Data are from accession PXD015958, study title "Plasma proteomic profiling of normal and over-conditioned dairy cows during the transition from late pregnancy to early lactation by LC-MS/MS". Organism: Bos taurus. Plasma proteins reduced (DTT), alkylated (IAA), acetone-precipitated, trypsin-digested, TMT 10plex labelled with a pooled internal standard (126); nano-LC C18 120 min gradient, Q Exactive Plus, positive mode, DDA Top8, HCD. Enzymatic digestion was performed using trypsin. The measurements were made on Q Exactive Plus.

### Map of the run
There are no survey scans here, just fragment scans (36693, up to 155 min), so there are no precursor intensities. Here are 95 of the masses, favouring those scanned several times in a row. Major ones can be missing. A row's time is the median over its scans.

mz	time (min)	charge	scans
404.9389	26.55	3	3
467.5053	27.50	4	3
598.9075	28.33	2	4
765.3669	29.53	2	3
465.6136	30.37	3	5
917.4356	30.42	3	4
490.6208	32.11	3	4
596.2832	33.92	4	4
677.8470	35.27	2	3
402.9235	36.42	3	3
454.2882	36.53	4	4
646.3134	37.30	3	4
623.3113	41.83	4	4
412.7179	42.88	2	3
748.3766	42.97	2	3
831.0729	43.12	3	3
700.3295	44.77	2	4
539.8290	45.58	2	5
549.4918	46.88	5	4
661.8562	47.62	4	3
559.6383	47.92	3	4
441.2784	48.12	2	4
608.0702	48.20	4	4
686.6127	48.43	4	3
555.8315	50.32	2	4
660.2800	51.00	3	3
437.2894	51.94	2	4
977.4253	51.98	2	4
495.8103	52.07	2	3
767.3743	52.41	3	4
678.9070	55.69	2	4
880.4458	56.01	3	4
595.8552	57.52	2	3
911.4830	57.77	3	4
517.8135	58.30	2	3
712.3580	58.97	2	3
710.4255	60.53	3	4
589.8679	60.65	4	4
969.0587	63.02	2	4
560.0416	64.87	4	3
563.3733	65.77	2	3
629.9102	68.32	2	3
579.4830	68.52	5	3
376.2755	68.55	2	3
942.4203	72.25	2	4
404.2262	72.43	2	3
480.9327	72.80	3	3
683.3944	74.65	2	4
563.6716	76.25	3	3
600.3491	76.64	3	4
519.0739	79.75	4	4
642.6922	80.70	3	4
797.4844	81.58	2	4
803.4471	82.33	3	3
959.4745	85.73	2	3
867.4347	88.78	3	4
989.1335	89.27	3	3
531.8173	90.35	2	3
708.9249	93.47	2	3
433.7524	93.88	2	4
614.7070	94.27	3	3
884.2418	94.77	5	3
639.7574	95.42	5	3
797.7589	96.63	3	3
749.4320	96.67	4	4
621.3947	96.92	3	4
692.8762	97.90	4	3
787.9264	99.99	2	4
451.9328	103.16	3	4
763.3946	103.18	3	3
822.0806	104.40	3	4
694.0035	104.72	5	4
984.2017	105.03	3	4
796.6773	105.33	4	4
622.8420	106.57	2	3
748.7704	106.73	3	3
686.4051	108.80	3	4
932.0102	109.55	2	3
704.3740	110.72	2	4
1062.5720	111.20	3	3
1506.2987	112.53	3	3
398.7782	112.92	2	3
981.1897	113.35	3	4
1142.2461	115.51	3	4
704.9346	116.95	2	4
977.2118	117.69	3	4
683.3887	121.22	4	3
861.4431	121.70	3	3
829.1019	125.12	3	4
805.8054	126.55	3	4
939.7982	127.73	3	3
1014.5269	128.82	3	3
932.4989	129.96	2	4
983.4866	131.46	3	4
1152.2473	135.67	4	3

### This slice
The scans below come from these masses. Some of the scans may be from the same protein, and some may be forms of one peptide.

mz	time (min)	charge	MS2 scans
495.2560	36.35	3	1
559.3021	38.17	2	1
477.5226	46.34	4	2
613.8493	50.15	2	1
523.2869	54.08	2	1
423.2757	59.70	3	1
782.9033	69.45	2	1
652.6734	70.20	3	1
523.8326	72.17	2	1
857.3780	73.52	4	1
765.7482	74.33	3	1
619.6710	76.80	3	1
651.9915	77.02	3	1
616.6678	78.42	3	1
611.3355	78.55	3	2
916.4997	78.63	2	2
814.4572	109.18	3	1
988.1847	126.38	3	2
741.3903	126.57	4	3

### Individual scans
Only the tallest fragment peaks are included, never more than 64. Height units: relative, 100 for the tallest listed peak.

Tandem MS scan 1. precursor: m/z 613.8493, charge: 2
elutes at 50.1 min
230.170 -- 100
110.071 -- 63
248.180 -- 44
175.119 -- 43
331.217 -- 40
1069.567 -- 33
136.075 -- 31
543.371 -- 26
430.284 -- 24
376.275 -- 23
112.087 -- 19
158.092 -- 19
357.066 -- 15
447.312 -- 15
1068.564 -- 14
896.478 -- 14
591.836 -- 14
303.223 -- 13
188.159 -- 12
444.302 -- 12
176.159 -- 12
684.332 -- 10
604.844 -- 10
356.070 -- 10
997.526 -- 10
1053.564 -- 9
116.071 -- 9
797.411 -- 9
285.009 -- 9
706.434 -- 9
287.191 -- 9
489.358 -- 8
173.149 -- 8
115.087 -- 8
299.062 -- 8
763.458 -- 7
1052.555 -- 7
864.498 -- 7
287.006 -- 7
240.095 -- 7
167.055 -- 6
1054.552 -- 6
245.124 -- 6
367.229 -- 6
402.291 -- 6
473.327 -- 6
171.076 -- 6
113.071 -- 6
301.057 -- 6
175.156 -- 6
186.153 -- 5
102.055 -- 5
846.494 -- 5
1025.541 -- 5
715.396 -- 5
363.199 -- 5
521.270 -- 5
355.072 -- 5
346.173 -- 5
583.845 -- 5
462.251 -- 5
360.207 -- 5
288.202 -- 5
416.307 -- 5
Peak identities:
- imm(R-NH3), 112.09
- imm(Y), 136.08
- y1-NH3, 158.09
- y1, 175.12
- whole tag, 230.17
- y2-NH3, 245.12
- y3-NH3, 346.17
- y3, 363.20
- a2, 402.29
- b2, 430.28
- y5, 521.27
- b3, 543.37
- p-H2O++, 604.84
- y6, 684.33
- b4, 706.43
- b5, 763.46
- y7, 797.41
- b6-H2O, 846.49
- b6, 864.50
Rank 1: (tmt)-SLIYGTTSR (75%); or something unlisted (25%)

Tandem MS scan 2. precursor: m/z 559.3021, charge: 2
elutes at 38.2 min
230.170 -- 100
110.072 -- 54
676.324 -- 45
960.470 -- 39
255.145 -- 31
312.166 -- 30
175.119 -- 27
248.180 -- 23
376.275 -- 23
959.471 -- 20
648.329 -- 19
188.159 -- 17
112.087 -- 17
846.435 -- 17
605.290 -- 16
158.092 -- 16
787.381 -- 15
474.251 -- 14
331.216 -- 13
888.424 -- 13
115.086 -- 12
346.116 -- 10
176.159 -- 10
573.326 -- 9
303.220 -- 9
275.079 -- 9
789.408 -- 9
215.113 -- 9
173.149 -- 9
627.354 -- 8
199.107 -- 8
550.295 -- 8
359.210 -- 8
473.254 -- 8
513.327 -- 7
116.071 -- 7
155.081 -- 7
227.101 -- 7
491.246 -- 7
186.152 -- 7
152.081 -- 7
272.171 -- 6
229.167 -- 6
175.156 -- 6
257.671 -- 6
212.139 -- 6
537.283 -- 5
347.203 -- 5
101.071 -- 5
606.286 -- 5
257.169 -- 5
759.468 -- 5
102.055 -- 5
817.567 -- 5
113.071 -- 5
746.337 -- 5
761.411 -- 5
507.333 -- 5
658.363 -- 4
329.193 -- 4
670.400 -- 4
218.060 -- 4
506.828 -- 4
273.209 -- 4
Peak identities:
- imm(R-NH3), 112.09
- y1-NH3, 158.09
- y1, 175.12
- whole tag, 230.17
- y2-NH3, 255.15
- y2, 272.17
- C(cam)GG internal, 275.08
- a1, 303.22
- y3-NH3, 312.17
- y3, 329.19
- b1, 331.22
- C(cam)GGA internal, 346.12
- b2, 491.25
- p-H2O++, 550.30
- b4, 605.29
- y7, 627.35
- a5, 648.33
- b5, 676.32
- a6, 761.41
- y8, 787.38
- b6, 789.41
- b7, 846.44
Rank 1: (tmt)-TC(cam)GGAIGPR (99%)

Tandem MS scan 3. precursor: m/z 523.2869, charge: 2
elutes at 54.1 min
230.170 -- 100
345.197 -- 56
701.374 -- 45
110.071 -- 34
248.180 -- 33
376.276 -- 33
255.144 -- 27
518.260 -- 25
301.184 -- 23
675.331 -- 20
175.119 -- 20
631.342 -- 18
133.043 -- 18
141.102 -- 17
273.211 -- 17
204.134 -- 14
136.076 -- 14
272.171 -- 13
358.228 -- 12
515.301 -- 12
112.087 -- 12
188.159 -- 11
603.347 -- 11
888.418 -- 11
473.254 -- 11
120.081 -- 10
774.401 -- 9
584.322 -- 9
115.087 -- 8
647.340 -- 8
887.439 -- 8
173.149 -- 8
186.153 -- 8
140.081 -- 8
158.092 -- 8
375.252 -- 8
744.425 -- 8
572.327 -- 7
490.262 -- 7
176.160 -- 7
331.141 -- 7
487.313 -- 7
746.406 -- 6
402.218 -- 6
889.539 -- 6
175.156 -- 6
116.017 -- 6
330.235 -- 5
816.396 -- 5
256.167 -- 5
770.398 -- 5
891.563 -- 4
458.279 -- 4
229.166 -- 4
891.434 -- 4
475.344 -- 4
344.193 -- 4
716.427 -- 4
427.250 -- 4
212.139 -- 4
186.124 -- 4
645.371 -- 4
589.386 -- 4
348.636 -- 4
Peak identities:
- imm(R-NH3), 112.09
- imm(C(cam)), 133.04
- y1-NH3, 158.09
- y1, 175.12
- whole tag, 230.17
- y2-NH3, 255.14
- y2, 272.17
- GLC(cam) internal, 331.14
- b1, 345.20
- b2, 402.22
- b3, 515.30
- a4, 647.34
- b4, 675.33
- y6, 701.37
- a5, 746.41
- b5, 774.40
Rank 1: (tmt)-N(deam)GLC(cam)VPR (99%)

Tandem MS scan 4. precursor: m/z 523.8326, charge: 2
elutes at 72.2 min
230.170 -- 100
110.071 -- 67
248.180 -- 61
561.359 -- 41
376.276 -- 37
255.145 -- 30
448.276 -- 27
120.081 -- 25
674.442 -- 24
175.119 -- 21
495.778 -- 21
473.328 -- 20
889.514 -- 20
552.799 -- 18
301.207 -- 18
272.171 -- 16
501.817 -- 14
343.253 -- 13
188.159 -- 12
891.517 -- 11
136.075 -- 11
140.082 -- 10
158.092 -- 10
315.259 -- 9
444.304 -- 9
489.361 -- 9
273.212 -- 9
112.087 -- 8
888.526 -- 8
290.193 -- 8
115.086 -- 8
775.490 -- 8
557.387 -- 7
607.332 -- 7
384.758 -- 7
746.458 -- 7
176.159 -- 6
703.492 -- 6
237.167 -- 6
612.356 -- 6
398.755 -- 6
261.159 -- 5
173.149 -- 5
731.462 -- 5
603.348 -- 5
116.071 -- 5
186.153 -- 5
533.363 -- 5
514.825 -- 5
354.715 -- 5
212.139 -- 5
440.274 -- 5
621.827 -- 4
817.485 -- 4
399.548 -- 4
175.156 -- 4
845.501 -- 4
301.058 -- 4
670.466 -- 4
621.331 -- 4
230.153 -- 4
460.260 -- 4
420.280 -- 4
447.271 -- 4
Peak identities:
- imm(R-NH3), 112.09
- imm(F), 120.08
- y1-NH3, 158.09
- y1, 175.12
- whole tag, 230.17
- y2-NH3, 255.15
- y2, 272.17
- a1, 273.21
- b1, 301.21
- a2, 420.28
- b2, 448.28
- p-H2O++, 514.83
- a3, 533.36
- b3, 561.36
- b4, 674.44
- y6, 746.46
- b5, 775.49
Rank 1: (tmt)-AFLLTPR (99%)

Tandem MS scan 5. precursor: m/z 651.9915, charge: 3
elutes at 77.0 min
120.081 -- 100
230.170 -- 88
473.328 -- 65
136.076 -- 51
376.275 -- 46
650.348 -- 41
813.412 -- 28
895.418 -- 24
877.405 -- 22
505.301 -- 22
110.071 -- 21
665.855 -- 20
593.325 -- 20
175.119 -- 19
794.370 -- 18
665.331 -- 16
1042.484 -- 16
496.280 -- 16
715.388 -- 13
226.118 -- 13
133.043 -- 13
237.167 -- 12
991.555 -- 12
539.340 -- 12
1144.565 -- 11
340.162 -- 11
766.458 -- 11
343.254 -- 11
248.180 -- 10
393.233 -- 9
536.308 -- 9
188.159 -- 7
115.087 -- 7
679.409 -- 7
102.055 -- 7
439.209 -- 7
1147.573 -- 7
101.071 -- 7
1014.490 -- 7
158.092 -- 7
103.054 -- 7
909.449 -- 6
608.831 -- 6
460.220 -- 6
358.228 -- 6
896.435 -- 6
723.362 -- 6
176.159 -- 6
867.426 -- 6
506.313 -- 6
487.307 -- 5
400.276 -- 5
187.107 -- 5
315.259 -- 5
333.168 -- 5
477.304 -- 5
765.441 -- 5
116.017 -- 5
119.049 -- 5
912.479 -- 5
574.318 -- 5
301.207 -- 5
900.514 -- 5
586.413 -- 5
Peak identities:
- imm(E), 102.06
- imm(F), 120.08
- imm(C(cam)), 133.04
- imm(Y), 136.08
- whole tag, 230.17
- b1, 301.21
- b2, 358.23
- y1, 376.28
- a3, 477.30
- b3, 505.30
- y2, 536.31
- y3, 593.33
- y4, 650.35
- b4, 665.33
- b5, 794.37
- y5, 813.41
- a6, 867.43
- b6-H2O, 877.41
- b6, 895.42
- y6, 912.48
- a7, 1014.49
- b7, 1042.48
Rank 1: (tmt)-AGFC(cam)ETFVYGGC(cam)K(tmt) (99%)

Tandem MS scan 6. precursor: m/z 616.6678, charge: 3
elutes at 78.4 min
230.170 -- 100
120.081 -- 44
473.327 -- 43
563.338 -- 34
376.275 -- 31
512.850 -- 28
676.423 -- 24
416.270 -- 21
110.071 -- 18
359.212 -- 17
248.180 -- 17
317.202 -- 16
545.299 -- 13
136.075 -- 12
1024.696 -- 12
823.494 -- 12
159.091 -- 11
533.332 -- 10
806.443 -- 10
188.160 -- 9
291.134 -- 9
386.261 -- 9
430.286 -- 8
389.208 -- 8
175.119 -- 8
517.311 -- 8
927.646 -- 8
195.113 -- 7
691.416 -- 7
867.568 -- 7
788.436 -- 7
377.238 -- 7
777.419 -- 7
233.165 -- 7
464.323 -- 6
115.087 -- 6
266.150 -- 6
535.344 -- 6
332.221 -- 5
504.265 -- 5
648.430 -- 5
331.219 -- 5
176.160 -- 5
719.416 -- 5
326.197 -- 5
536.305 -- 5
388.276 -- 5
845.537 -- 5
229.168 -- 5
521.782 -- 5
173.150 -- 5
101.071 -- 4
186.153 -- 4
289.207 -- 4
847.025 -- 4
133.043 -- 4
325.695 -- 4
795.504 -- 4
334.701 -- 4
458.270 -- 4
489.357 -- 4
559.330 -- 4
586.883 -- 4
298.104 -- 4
Peak identities:
- imm(Q), 101.07
- imm(F), 120.08
- imm(C(cam)), 133.04
- imm(W), 159.09
- whole tag, 230.17
- PPA internal, 266.15
- y1, 376.28
- b1, 377.24
- y4++, 389.21
- y7++, 521.78
- b3, 533.33
- y2, 536.31
- a4, 691.42
- b4, 719.42
- y4, 777.42
- b5-H2O, 788.44
- b5, 806.44
Rank 1: (tmt)-FVGWSPPAP(ox)QC(cam)K(tmt) (70%); or something unlisted (30%)

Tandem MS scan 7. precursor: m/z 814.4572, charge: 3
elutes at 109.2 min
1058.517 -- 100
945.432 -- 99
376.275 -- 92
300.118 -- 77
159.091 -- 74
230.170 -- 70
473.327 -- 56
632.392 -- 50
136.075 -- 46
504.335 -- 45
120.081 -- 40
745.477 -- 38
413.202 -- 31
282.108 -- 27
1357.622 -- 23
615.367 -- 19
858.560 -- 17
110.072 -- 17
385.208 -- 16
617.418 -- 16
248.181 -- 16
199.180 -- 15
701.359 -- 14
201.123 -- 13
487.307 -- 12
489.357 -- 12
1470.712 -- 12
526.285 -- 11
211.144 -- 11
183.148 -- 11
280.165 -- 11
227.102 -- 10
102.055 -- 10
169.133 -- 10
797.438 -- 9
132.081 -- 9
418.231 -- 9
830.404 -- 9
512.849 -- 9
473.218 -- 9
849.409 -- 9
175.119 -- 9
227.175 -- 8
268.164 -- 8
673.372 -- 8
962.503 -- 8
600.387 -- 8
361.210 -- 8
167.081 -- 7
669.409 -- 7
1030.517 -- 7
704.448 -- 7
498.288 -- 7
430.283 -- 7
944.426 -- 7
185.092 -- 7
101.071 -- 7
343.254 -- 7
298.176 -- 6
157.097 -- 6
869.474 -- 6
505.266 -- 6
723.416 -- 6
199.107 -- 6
Peak identities:
- imm(Q), 101.07
- imm(E), 102.06
- PS-CO internal, 157.10
- imm(W), 159.09
- PS-H2O internal, 167.08
- IP-CO internal, 183.15
- PS internal, 185.09
- LL-CO internal, 199.18
- IP internal, 211.14
- LL internal, 227.18
- whole tag, 230.17
- IPS-H2O internal, 280.17
- PSD-H2O internal, 282.11
- IPS internal, 298.18
- PSD internal, 300.12
- b1, 361.21
- y1, 376.28
- DIPS internal, 413.20
- b2, 418.23
- y2-NH3, 487.31
- y2, 504.34
- PSDLL internal, 526.29
- y3-NH3, 615.37
- y3, 632.39
- a4, 673.37
- b4, 701.36
- y4, 745.48
- b5, 830.40
- y5, 858.56
- b6, 945.43
- a7, 1030.52
- b7, 1058.52
- b10, 1357.62
- b11, 1470.71
Rank 1: (tmt)-MGPWEDIPSDLLLLQQK(tmt) (99%)

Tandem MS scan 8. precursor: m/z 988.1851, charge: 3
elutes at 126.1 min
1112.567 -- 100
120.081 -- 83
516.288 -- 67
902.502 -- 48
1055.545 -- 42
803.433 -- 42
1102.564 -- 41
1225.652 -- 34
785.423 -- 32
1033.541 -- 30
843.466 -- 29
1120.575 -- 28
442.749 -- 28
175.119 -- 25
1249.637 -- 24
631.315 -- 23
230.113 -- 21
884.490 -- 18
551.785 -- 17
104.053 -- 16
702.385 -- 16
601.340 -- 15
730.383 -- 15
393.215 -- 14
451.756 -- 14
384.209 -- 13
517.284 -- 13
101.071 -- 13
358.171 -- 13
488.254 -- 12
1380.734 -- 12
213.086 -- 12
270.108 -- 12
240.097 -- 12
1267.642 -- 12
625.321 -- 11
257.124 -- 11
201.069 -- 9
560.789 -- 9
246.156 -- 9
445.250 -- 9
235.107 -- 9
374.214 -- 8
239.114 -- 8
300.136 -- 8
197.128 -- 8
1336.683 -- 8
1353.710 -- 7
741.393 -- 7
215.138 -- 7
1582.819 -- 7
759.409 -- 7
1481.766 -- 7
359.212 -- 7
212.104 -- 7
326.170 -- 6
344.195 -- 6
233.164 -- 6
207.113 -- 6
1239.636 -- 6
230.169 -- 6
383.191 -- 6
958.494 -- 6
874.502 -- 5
Peak identities:
- imm(Q), 101.07
- imm(M), 104.05
- imm(F), 120.08
- y1, 175.12
- LT-H2O internal, 197.13
- SF-CO internal, 207.11
- TQ-H2O internal, 212.10
- PD internal, 213.09
- LT internal, 215.14
- TQ internal, 230.11
- whole tag, 230.17
- SF internal, 235.11
- y2, 246.16
- QQ internal, 257.12
- GPD internal, 270.11
- PDL internal, 326.17
- TQQ internal, 358.17
- b1, 359.21
- y3, 374.21
- LGPD internal, 383.19
- y4, 445.25
- b2, 488.25
- y5, 516.29
- b3, 601.34
- y6, 631.32
- b4, 702.39
- y7, 730.38
- y14++, 741.39
- b5-H2O, 785.42
- b5, 803.43
- y8, 843.47
- a6, 874.50
- b6-H2O, 884.49
- b6, 902.50
- y9, 958.49
- b7, 1033.54
- y10, 1055.55
- b8-H2O, 1102.56
- y11, 1112.57
- b8, 1120.58
- y12, 1225.65
- b9-H2O, 1249.64
- b9, 1267.64
- y13-NH3, 1336.68
- y13, 1353.71
- b10, 1380.73
- b11, 1481.77
- y15, 1582.82
Rank 1: (tmt)-EELTTVMSFLTQQLGPDLVDAAQAR (90%)

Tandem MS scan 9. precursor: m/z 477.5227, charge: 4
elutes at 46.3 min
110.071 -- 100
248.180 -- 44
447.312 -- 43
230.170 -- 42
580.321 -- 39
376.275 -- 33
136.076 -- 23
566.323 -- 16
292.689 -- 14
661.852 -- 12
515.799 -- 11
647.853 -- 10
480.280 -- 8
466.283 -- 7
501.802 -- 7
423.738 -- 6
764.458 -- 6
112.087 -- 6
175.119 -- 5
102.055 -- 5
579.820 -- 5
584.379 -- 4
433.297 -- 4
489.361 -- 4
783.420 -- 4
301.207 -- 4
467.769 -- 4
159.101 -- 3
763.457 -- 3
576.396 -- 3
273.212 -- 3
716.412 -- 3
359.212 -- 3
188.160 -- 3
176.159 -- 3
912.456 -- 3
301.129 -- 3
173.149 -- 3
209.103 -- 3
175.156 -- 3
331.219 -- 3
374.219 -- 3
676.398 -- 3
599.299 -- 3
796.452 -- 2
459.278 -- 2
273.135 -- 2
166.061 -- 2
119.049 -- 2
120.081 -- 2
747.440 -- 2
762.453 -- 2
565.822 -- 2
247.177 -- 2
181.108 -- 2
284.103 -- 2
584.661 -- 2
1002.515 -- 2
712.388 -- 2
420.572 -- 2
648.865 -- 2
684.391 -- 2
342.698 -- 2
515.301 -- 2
Peak identities: no assignments
Rank 1: unknown

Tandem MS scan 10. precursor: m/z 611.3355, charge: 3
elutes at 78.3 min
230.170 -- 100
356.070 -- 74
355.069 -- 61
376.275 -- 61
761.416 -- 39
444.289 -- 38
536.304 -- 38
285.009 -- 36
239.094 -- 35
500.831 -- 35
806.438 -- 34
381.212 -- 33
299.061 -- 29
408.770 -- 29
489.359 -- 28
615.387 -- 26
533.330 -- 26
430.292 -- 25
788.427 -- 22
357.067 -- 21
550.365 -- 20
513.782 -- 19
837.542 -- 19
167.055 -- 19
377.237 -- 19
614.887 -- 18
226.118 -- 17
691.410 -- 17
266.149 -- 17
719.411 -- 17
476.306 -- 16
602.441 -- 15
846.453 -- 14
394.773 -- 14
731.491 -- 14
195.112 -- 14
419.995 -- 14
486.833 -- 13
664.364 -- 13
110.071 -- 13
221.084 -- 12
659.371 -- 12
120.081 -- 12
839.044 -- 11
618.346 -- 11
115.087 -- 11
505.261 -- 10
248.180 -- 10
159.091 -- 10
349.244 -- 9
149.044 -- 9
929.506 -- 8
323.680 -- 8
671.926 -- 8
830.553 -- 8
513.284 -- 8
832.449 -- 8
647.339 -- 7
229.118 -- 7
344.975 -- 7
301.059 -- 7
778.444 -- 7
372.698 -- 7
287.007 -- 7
Peak identities:
- imm(F), 120.08
- imm(W), 159.09
- whole tag, 230.17
- PPA internal, 266.15
- a1, 349.24
- y4-NH3++, 372.70
- y1, 376.28
- b1, 377.24
- y4++, 381.21
- b2, 476.31
- y7++, 513.78
- b3, 533.33
- y2, 536.30
- y3-NH3, 647.34
- y3, 664.36
- a4, 691.41
- b4, 719.41
- y4, 761.42
- a5, 778.44
- b5-H2O, 788.43
- b5, 806.44
- y5, 832.45
- y6, 929.51
Rank 1: (tmt)-FVGWSPPAPQC(cam)K(tmt) (99%)

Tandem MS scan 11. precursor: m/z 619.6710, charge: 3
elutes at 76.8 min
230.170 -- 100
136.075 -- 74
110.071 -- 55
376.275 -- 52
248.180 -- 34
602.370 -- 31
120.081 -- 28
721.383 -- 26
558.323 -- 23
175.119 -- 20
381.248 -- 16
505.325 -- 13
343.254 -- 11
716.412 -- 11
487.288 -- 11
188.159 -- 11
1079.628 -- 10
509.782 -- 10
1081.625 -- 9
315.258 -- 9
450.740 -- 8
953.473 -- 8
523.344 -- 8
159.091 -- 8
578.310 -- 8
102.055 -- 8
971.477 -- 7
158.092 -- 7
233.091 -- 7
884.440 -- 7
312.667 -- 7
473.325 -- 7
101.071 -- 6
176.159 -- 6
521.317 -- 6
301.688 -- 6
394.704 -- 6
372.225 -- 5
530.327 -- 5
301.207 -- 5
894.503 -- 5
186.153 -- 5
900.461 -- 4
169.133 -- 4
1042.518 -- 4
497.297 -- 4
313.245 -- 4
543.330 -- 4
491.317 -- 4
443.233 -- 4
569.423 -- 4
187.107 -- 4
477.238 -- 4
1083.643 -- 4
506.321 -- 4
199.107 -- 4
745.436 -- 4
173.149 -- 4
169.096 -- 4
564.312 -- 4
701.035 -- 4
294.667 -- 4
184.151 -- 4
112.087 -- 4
Peak identities:
- imm(E), 102.06
- imm(Y), 136.08
- imm(W), 159.09
- whole tag, 230.17
- b1, 301.21
- y3++, 301.69
- y1, 376.28
- b2, 487.29
- y2, 505.33
- a3, 530.33
- b3, 558.32
- y3, 602.37
- y4, 716.41
- b4, 721.38
- b5, 884.44
- b6-H2O, 953.47
- b6, 971.48
- b7, 1042.52
Rank 1: (tmt)-AWAYYSAVNPEK(tmt) (99%)

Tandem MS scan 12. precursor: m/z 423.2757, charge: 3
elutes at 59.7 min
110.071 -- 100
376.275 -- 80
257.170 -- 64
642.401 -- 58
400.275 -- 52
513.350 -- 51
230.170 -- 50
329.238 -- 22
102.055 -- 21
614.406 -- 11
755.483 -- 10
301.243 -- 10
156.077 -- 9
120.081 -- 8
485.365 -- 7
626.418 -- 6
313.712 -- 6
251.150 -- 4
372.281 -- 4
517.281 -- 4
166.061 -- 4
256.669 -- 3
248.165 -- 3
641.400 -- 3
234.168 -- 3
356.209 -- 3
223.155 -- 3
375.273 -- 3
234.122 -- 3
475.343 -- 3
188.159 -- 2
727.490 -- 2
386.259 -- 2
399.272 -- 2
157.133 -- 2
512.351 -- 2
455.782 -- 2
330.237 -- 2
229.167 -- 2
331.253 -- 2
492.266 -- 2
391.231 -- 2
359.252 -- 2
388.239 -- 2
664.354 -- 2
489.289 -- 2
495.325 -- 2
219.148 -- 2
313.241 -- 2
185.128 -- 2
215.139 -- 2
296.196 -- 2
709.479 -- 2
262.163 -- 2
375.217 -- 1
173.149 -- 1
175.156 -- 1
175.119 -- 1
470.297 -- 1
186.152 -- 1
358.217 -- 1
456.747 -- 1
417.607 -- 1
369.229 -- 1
Peak identities:
- imm(E), 102.06
- imm(H), 110.07
- AL-CO internal, 157.13
- AL internal, 185.13
- LH-CO internal, 223.16
- whole tag, 230.17
- LH internal, 251.15
- y2++, 257.17
- a1, 301.24
- y3++, 313.71
- b1, 329.24
- y1-NH3, 359.25
- y4-H2O++, 369.23
- a2, 372.28
- y1, 376.28
- b2, 400.28
- y6++, 470.30
- a3, 485.37
- y2-H2O, 495.33
- a4, 614.41
- y3, 626.42
- b4, 642.40
- a5, 727.49
- b5, 755.48
Rank 1: (tmt)-VALELHK(tmt) (99%)

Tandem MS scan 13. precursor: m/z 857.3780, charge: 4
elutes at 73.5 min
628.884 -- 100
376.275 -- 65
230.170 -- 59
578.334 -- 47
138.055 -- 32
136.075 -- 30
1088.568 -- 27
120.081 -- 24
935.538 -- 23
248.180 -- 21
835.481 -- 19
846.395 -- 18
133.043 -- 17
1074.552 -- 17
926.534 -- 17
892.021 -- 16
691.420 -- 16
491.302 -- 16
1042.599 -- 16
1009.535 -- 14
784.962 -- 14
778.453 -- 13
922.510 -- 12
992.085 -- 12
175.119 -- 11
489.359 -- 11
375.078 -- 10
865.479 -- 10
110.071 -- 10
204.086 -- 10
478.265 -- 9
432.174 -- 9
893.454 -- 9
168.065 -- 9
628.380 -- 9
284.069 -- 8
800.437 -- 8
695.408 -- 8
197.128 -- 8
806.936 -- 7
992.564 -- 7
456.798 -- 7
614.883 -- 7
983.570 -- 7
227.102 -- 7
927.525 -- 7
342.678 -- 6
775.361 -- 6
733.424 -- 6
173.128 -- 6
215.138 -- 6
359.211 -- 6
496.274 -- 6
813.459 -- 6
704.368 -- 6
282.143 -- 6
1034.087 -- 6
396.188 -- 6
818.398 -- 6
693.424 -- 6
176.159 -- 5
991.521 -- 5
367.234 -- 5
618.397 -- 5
Peak identities:
- imm(C(cam)), 133.04
- imm(Y), 136.08
- whole tag, 230.17
- y1, 376.28
- y2, 489.36
- y3, 618.40
- y4, 733.42
- b5, 775.36
- a6, 818.40
- b6, 846.40
- y5, 893.45
Rank 1: (tmt)-SSPNC(cam)APEC(cam)NC(cam)PESYPSAMYC(cam)DELK(tmt) with an M+2 precursor (85%); or something unlisted (15%)

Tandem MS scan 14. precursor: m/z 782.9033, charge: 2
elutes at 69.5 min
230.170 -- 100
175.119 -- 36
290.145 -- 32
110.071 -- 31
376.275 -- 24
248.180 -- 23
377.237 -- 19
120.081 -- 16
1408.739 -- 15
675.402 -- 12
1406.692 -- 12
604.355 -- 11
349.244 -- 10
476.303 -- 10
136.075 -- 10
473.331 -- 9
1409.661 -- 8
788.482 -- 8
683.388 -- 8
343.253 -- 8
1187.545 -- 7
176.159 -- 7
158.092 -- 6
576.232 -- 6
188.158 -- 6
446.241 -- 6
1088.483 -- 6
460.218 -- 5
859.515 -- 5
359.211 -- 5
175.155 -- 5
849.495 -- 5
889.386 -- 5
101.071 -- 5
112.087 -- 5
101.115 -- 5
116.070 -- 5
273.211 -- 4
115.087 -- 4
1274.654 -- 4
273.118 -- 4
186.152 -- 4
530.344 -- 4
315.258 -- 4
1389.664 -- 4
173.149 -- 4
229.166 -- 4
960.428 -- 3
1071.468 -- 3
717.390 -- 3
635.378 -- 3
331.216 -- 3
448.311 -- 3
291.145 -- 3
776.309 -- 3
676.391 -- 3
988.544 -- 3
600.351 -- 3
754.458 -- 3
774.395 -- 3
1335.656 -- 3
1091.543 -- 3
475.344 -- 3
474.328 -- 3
Peak identities:
- imm(Q), 101.07
- imm(R-NH3), 112.09
- imm(F), 120.08
- y1-NH3, 158.09
- y1, 175.12
- whole tag, 230.17
- y2-NH3, 273.12
- y2, 290.15
- a1, 349.24
- b1, 377.24
- a2, 448.31
- b2, 476.30
- y5, 576.23
- b3, 604.36
- b4, 675.40
- y7, 776.31
- b5, 788.48
- b6, 859.52
- y8, 889.39
- y9, 960.43
- b7, 988.54
- y10-NH3, 1071.47
- y10, 1088.48
- y11, 1187.55
- b10, 1274.65
- b11, 1389.66
Rank 1: (tmt)-FVQALAEGNDDR with an M+1 precursor (99%)

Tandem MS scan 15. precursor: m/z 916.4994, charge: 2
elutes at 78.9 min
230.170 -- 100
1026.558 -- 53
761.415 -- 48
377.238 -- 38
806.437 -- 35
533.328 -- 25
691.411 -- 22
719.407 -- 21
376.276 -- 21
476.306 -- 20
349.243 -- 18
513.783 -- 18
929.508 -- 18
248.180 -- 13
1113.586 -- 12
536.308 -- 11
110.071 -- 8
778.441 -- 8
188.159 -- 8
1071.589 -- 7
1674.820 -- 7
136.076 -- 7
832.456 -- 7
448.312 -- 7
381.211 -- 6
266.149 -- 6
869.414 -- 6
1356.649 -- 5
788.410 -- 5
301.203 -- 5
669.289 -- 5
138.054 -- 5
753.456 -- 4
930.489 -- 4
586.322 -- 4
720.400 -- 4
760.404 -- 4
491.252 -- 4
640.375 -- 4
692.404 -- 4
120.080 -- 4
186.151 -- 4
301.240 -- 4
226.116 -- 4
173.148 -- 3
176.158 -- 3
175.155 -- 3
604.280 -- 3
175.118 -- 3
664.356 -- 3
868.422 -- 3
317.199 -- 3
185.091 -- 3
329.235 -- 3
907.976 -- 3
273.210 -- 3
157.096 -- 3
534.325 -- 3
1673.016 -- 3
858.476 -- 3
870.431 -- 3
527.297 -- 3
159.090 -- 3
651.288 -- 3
Same neutral mass as scan 10, in a different charge state. Shared peaks include that scan's b5, y1, y2, y3, y4, y5, y6 and y7++.
Peak identities:
- imm(F), 120.08
- VG internal, 157.10
- imm(W), 159.09
- SP internal, 185.09
- whole tag, 230.17
- PPA internal, 266.15
- a1, 349.24
- y1, 376.28
- b1, 377.24
- a2, 448.31
- b2, 476.31
- y7++, 513.78
- b3, 533.33
- y2, 536.31
- PPAPQC(cam) internal, 651.29
- y3, 664.36
- a4, 691.41
- b4, 719.41
- y4, 761.42
- a5, 778.44
- b5, 806.44
- y5, 832.46
- p-NH3++, 907.98
- y6, 929.51
- y7, 1026.56
- b8, 1071.59
- y8, 1113.59
Rank 1: (tmt)-FVGWSPPAPQC(cam)K(tmt) (99%)

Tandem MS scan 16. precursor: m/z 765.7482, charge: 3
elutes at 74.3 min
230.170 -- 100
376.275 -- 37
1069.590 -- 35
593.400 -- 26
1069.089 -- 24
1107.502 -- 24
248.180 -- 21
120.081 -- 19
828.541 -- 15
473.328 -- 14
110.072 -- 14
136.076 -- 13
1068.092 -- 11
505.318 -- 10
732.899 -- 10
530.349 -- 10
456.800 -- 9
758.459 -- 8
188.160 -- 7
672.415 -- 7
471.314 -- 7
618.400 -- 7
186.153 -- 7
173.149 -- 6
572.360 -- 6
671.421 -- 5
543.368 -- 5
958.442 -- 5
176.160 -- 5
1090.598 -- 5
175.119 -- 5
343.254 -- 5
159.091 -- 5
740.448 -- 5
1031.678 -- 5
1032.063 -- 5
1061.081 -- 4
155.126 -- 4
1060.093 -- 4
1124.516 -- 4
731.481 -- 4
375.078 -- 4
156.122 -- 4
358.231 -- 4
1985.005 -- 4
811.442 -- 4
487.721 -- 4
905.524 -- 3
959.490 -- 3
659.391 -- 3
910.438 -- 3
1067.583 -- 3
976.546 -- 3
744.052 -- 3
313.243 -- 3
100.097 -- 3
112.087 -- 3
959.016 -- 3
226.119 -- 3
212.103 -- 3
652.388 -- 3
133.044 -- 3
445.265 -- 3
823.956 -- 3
Peak identities: no assignments
Rank 1: none found

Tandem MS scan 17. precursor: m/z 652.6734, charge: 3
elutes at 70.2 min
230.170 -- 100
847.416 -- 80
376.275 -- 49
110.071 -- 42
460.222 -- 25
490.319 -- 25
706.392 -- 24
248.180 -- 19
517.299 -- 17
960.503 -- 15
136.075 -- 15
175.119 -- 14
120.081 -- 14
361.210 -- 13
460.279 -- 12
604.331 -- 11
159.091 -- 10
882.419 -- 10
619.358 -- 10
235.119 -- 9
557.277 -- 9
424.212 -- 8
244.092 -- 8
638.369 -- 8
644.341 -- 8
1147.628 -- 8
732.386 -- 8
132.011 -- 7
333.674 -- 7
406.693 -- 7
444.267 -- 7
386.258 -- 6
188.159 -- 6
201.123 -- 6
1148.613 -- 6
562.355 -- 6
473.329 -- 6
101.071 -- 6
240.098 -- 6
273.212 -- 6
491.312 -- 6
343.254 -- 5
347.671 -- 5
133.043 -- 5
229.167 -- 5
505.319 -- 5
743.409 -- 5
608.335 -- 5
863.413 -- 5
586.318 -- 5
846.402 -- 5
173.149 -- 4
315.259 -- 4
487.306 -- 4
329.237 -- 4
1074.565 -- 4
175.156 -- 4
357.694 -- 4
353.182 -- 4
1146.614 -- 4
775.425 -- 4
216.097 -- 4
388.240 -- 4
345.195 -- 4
Peak identities:
- imm(Q), 101.07
- imm(C(cam)), 133.04
- whole tag, 230.17
- y1, 376.28
- y2, 490.32
- y3, 619.36
- y4, 706.39
- b6, 863.41
Rank 1: (tmt)-M(ox)VGSQDILC(cam)SENK(tmt) with an M+1 precursor (55%); or something unlisted (45%)

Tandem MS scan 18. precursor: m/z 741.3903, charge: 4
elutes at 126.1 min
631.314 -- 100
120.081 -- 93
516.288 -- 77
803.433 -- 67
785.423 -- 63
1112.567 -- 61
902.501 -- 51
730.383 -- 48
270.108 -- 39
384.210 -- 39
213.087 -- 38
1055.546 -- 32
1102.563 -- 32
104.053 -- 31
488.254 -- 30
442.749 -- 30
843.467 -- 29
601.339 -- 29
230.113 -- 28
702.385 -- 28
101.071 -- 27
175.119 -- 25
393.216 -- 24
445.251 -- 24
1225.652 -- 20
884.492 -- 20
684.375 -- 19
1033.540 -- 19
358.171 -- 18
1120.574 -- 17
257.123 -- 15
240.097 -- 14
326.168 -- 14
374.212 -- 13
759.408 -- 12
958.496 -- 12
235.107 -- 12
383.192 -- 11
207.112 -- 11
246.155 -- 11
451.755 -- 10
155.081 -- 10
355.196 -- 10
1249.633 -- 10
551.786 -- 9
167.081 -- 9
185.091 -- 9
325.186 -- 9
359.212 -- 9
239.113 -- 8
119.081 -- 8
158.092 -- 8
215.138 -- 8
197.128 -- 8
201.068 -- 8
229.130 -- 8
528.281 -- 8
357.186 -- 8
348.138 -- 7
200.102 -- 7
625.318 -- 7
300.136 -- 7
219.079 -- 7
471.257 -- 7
The same neutral mass as scan 8, at another charge and at about the same time. The peaks in common include that scan's y5, y6, y7, y8, y9, y10, y11 and y12.
Peak identities:
- imm(Q), 101.07
- imm(M), 104.05
- imm(F), 120.08
- GP internal, 155.08
- y1-NH3, 158.09
- y1, 175.12
- PD-CO internal, 185.09
- LT-H2O internal, 197.13
- AQ internal, 200.10
- MS-H2O internal, 201.07
- SF-CO internal, 207.11
- PD internal, 213.09
- LT internal, 215.14
- MS internal, 219.08
- y2-NH3, 229.13
- TQ internal, 230.11
- SF internal, 235.11
- y2, 246.16
- QQ internal, 257.12
- GPD internal, 270.11
- PDL internal, 326.17
- y3-NH3, 357.19
- TQQ internal, 358.17
- b1, 359.21
- y3, 374.21
- LGPD internal, 383.19
- y4, 445.25
- LTQQ internal, 471.26
- b2, 488.25
- y5, 516.29
- y10++, 528.28
- b3, 601.34
- y6, 631.31
- b4-H2O, 684.38
- b4, 702.39
- y7, 730.38
- b5-H2O, 785.42
- b5, 803.43
- y8, 843.47
- b6-H2O, 884.49
- b6, 902.50
- y9, 958.50
- b7, 1033.54
- y10, 1055.55
- b8-H2O, 1102.56
- y11, 1112.57
- b8, 1120.57
- y12, 1225.65
- b9-H2O, 1249.63
Rank 1: (tmt)-EELTTVMSFLTQQLGPDLVDAAQAR (90%)

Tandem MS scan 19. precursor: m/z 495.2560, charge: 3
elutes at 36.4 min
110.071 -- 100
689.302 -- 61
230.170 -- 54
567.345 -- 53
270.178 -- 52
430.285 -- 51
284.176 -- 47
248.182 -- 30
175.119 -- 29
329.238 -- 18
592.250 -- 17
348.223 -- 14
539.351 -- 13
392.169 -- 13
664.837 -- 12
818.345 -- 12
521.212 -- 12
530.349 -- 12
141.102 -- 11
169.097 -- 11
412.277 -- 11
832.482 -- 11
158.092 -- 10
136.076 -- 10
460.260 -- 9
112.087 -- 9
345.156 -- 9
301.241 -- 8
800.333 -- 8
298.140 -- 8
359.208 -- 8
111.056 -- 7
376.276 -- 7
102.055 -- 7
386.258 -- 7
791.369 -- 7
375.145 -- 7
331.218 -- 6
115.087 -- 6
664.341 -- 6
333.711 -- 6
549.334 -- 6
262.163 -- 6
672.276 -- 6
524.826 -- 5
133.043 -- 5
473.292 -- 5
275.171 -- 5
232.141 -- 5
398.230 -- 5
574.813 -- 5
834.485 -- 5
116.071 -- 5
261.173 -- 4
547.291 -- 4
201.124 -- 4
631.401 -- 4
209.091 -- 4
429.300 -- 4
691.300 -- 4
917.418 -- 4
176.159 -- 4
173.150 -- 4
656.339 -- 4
Peak identities:
- imm(E), 102.06
- imm(H), 110.07
- imm(R-NH3), 112.09
- imm(C(cam)), 133.04
- PA-CO internal, 141.10
- y1-NH3, 158.09
- PA internal, 169.10
- y1, 175.12
- whole tag, 230.17
- y2, 232.14
- b3-H2O++, 275.17
- b3++, 284.18
- EPA internal, 298.14
- a1, 301.24
- b1, 329.24
- b4++, 333.71
- y6++, 345.16
- y3-NH3, 375.15
- y3, 392.17
- b5++, 398.23
- b2-H2O, 412.28
- b2, 430.29
- y4, 521.21
- a3, 539.35
- b3-H2O, 549.33
- b3, 567.35
- y5, 592.25
- y6-NH3, 672.28
- y6, 689.30
- y7-H2O, 800.33
- y7, 818.35
- y8, 917.42
Rank 1: (tmt)-VTHVEPAEC(cam)GR (99%)

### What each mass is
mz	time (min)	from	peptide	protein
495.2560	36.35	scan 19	(tmt)-VTHVEPAEC(cam)GR	PROZ
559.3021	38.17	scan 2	(tmt)-TC(cam)GGAIGPR	Spleen trypsin inhibitor I (P04815)
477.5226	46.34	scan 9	unlabelled	-
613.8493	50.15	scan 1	(tmt)-SLIYGTTSR (uncertain)	-
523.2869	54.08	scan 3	(tmt)-N(deam)GLC(cam)VPR	APOM
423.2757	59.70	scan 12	(tmt)-VALELHK(tmt)	Sushi domain-containing protein (G3N0S9)
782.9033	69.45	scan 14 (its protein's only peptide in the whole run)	(tmt)-FVQALAEGNDDR with an M+1 precursor	IGFALS (rests on one peptide)
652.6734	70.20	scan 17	(tmt)-M(ox)VGSQDILC(cam)SENK(tmt) with an M+1 precursor (uncertain)	Sushi domain-containing protein (G3N0S9), if the peptide is right
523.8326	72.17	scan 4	(tmt)-AFLLTPR	APOM
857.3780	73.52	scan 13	(tmt)-SSPNC(cam)APEC(cam)NC(cam)PESYPSAMYC(cam)DELK(tmt) with an M+2 precursor	LUM
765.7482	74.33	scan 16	unlabelled	-
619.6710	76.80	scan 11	(tmt)-AWAYYSAVNPEK(tmt)	F5
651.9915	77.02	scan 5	(tmt)-AGFC(cam)ETFVYGGC(cam)K(tmt)	Spleen trypsin inhibitor I (P04815)
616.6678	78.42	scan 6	(tmt)-FVGWSPPAP(ox)QC(cam)K(tmt) (uncertain)	Sushi domain-containing protein (G3N0S9), if the peptide is right
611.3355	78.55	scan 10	(tmt)-FVGWSPPAPQC(cam)K(tmt)	Sushi domain-containing protein (G3N0S9)
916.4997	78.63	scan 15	(tmt)-FVGWSPPAPQC(cam)K(tmt)	Sushi domain-containing protein (G3N0S9)
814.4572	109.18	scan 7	(tmt)-MGPWEDIPSDLLLLQQK(tmt)	F5
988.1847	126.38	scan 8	(tmt)-EELTTVMSFLTQQLGPDLVDAAQAR	-
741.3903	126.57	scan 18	(tmt)-EELTTVMSFLTQQLGPDLVDAAQAR	-

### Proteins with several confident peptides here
- Scans 2 and 5: 2 peptides of Spleen trypsin inhibitor I (P04815). These scans cover residues 62-74 and 89-97 of its 100 residues.
- Scans 3 and 4: 2 peptides of Apolipoprotein M (APOM, F1MYX2). These scans cover residues 120-126 and 200-206 of its 216 residues.
- Scans 7 and 11: 2 peptides of Coagulation factor V (F5, Q28107). These scans cover residues 908-924 and 1714-1725 of its 2211 residues.
- Scans 10, 12 and 15: 2 peptides of Sushi domain-containing protein (G3N0S9). These scans cover residues 71-82 and 168-174 of its 192 residues. Scans 6 and 17 may belong here too.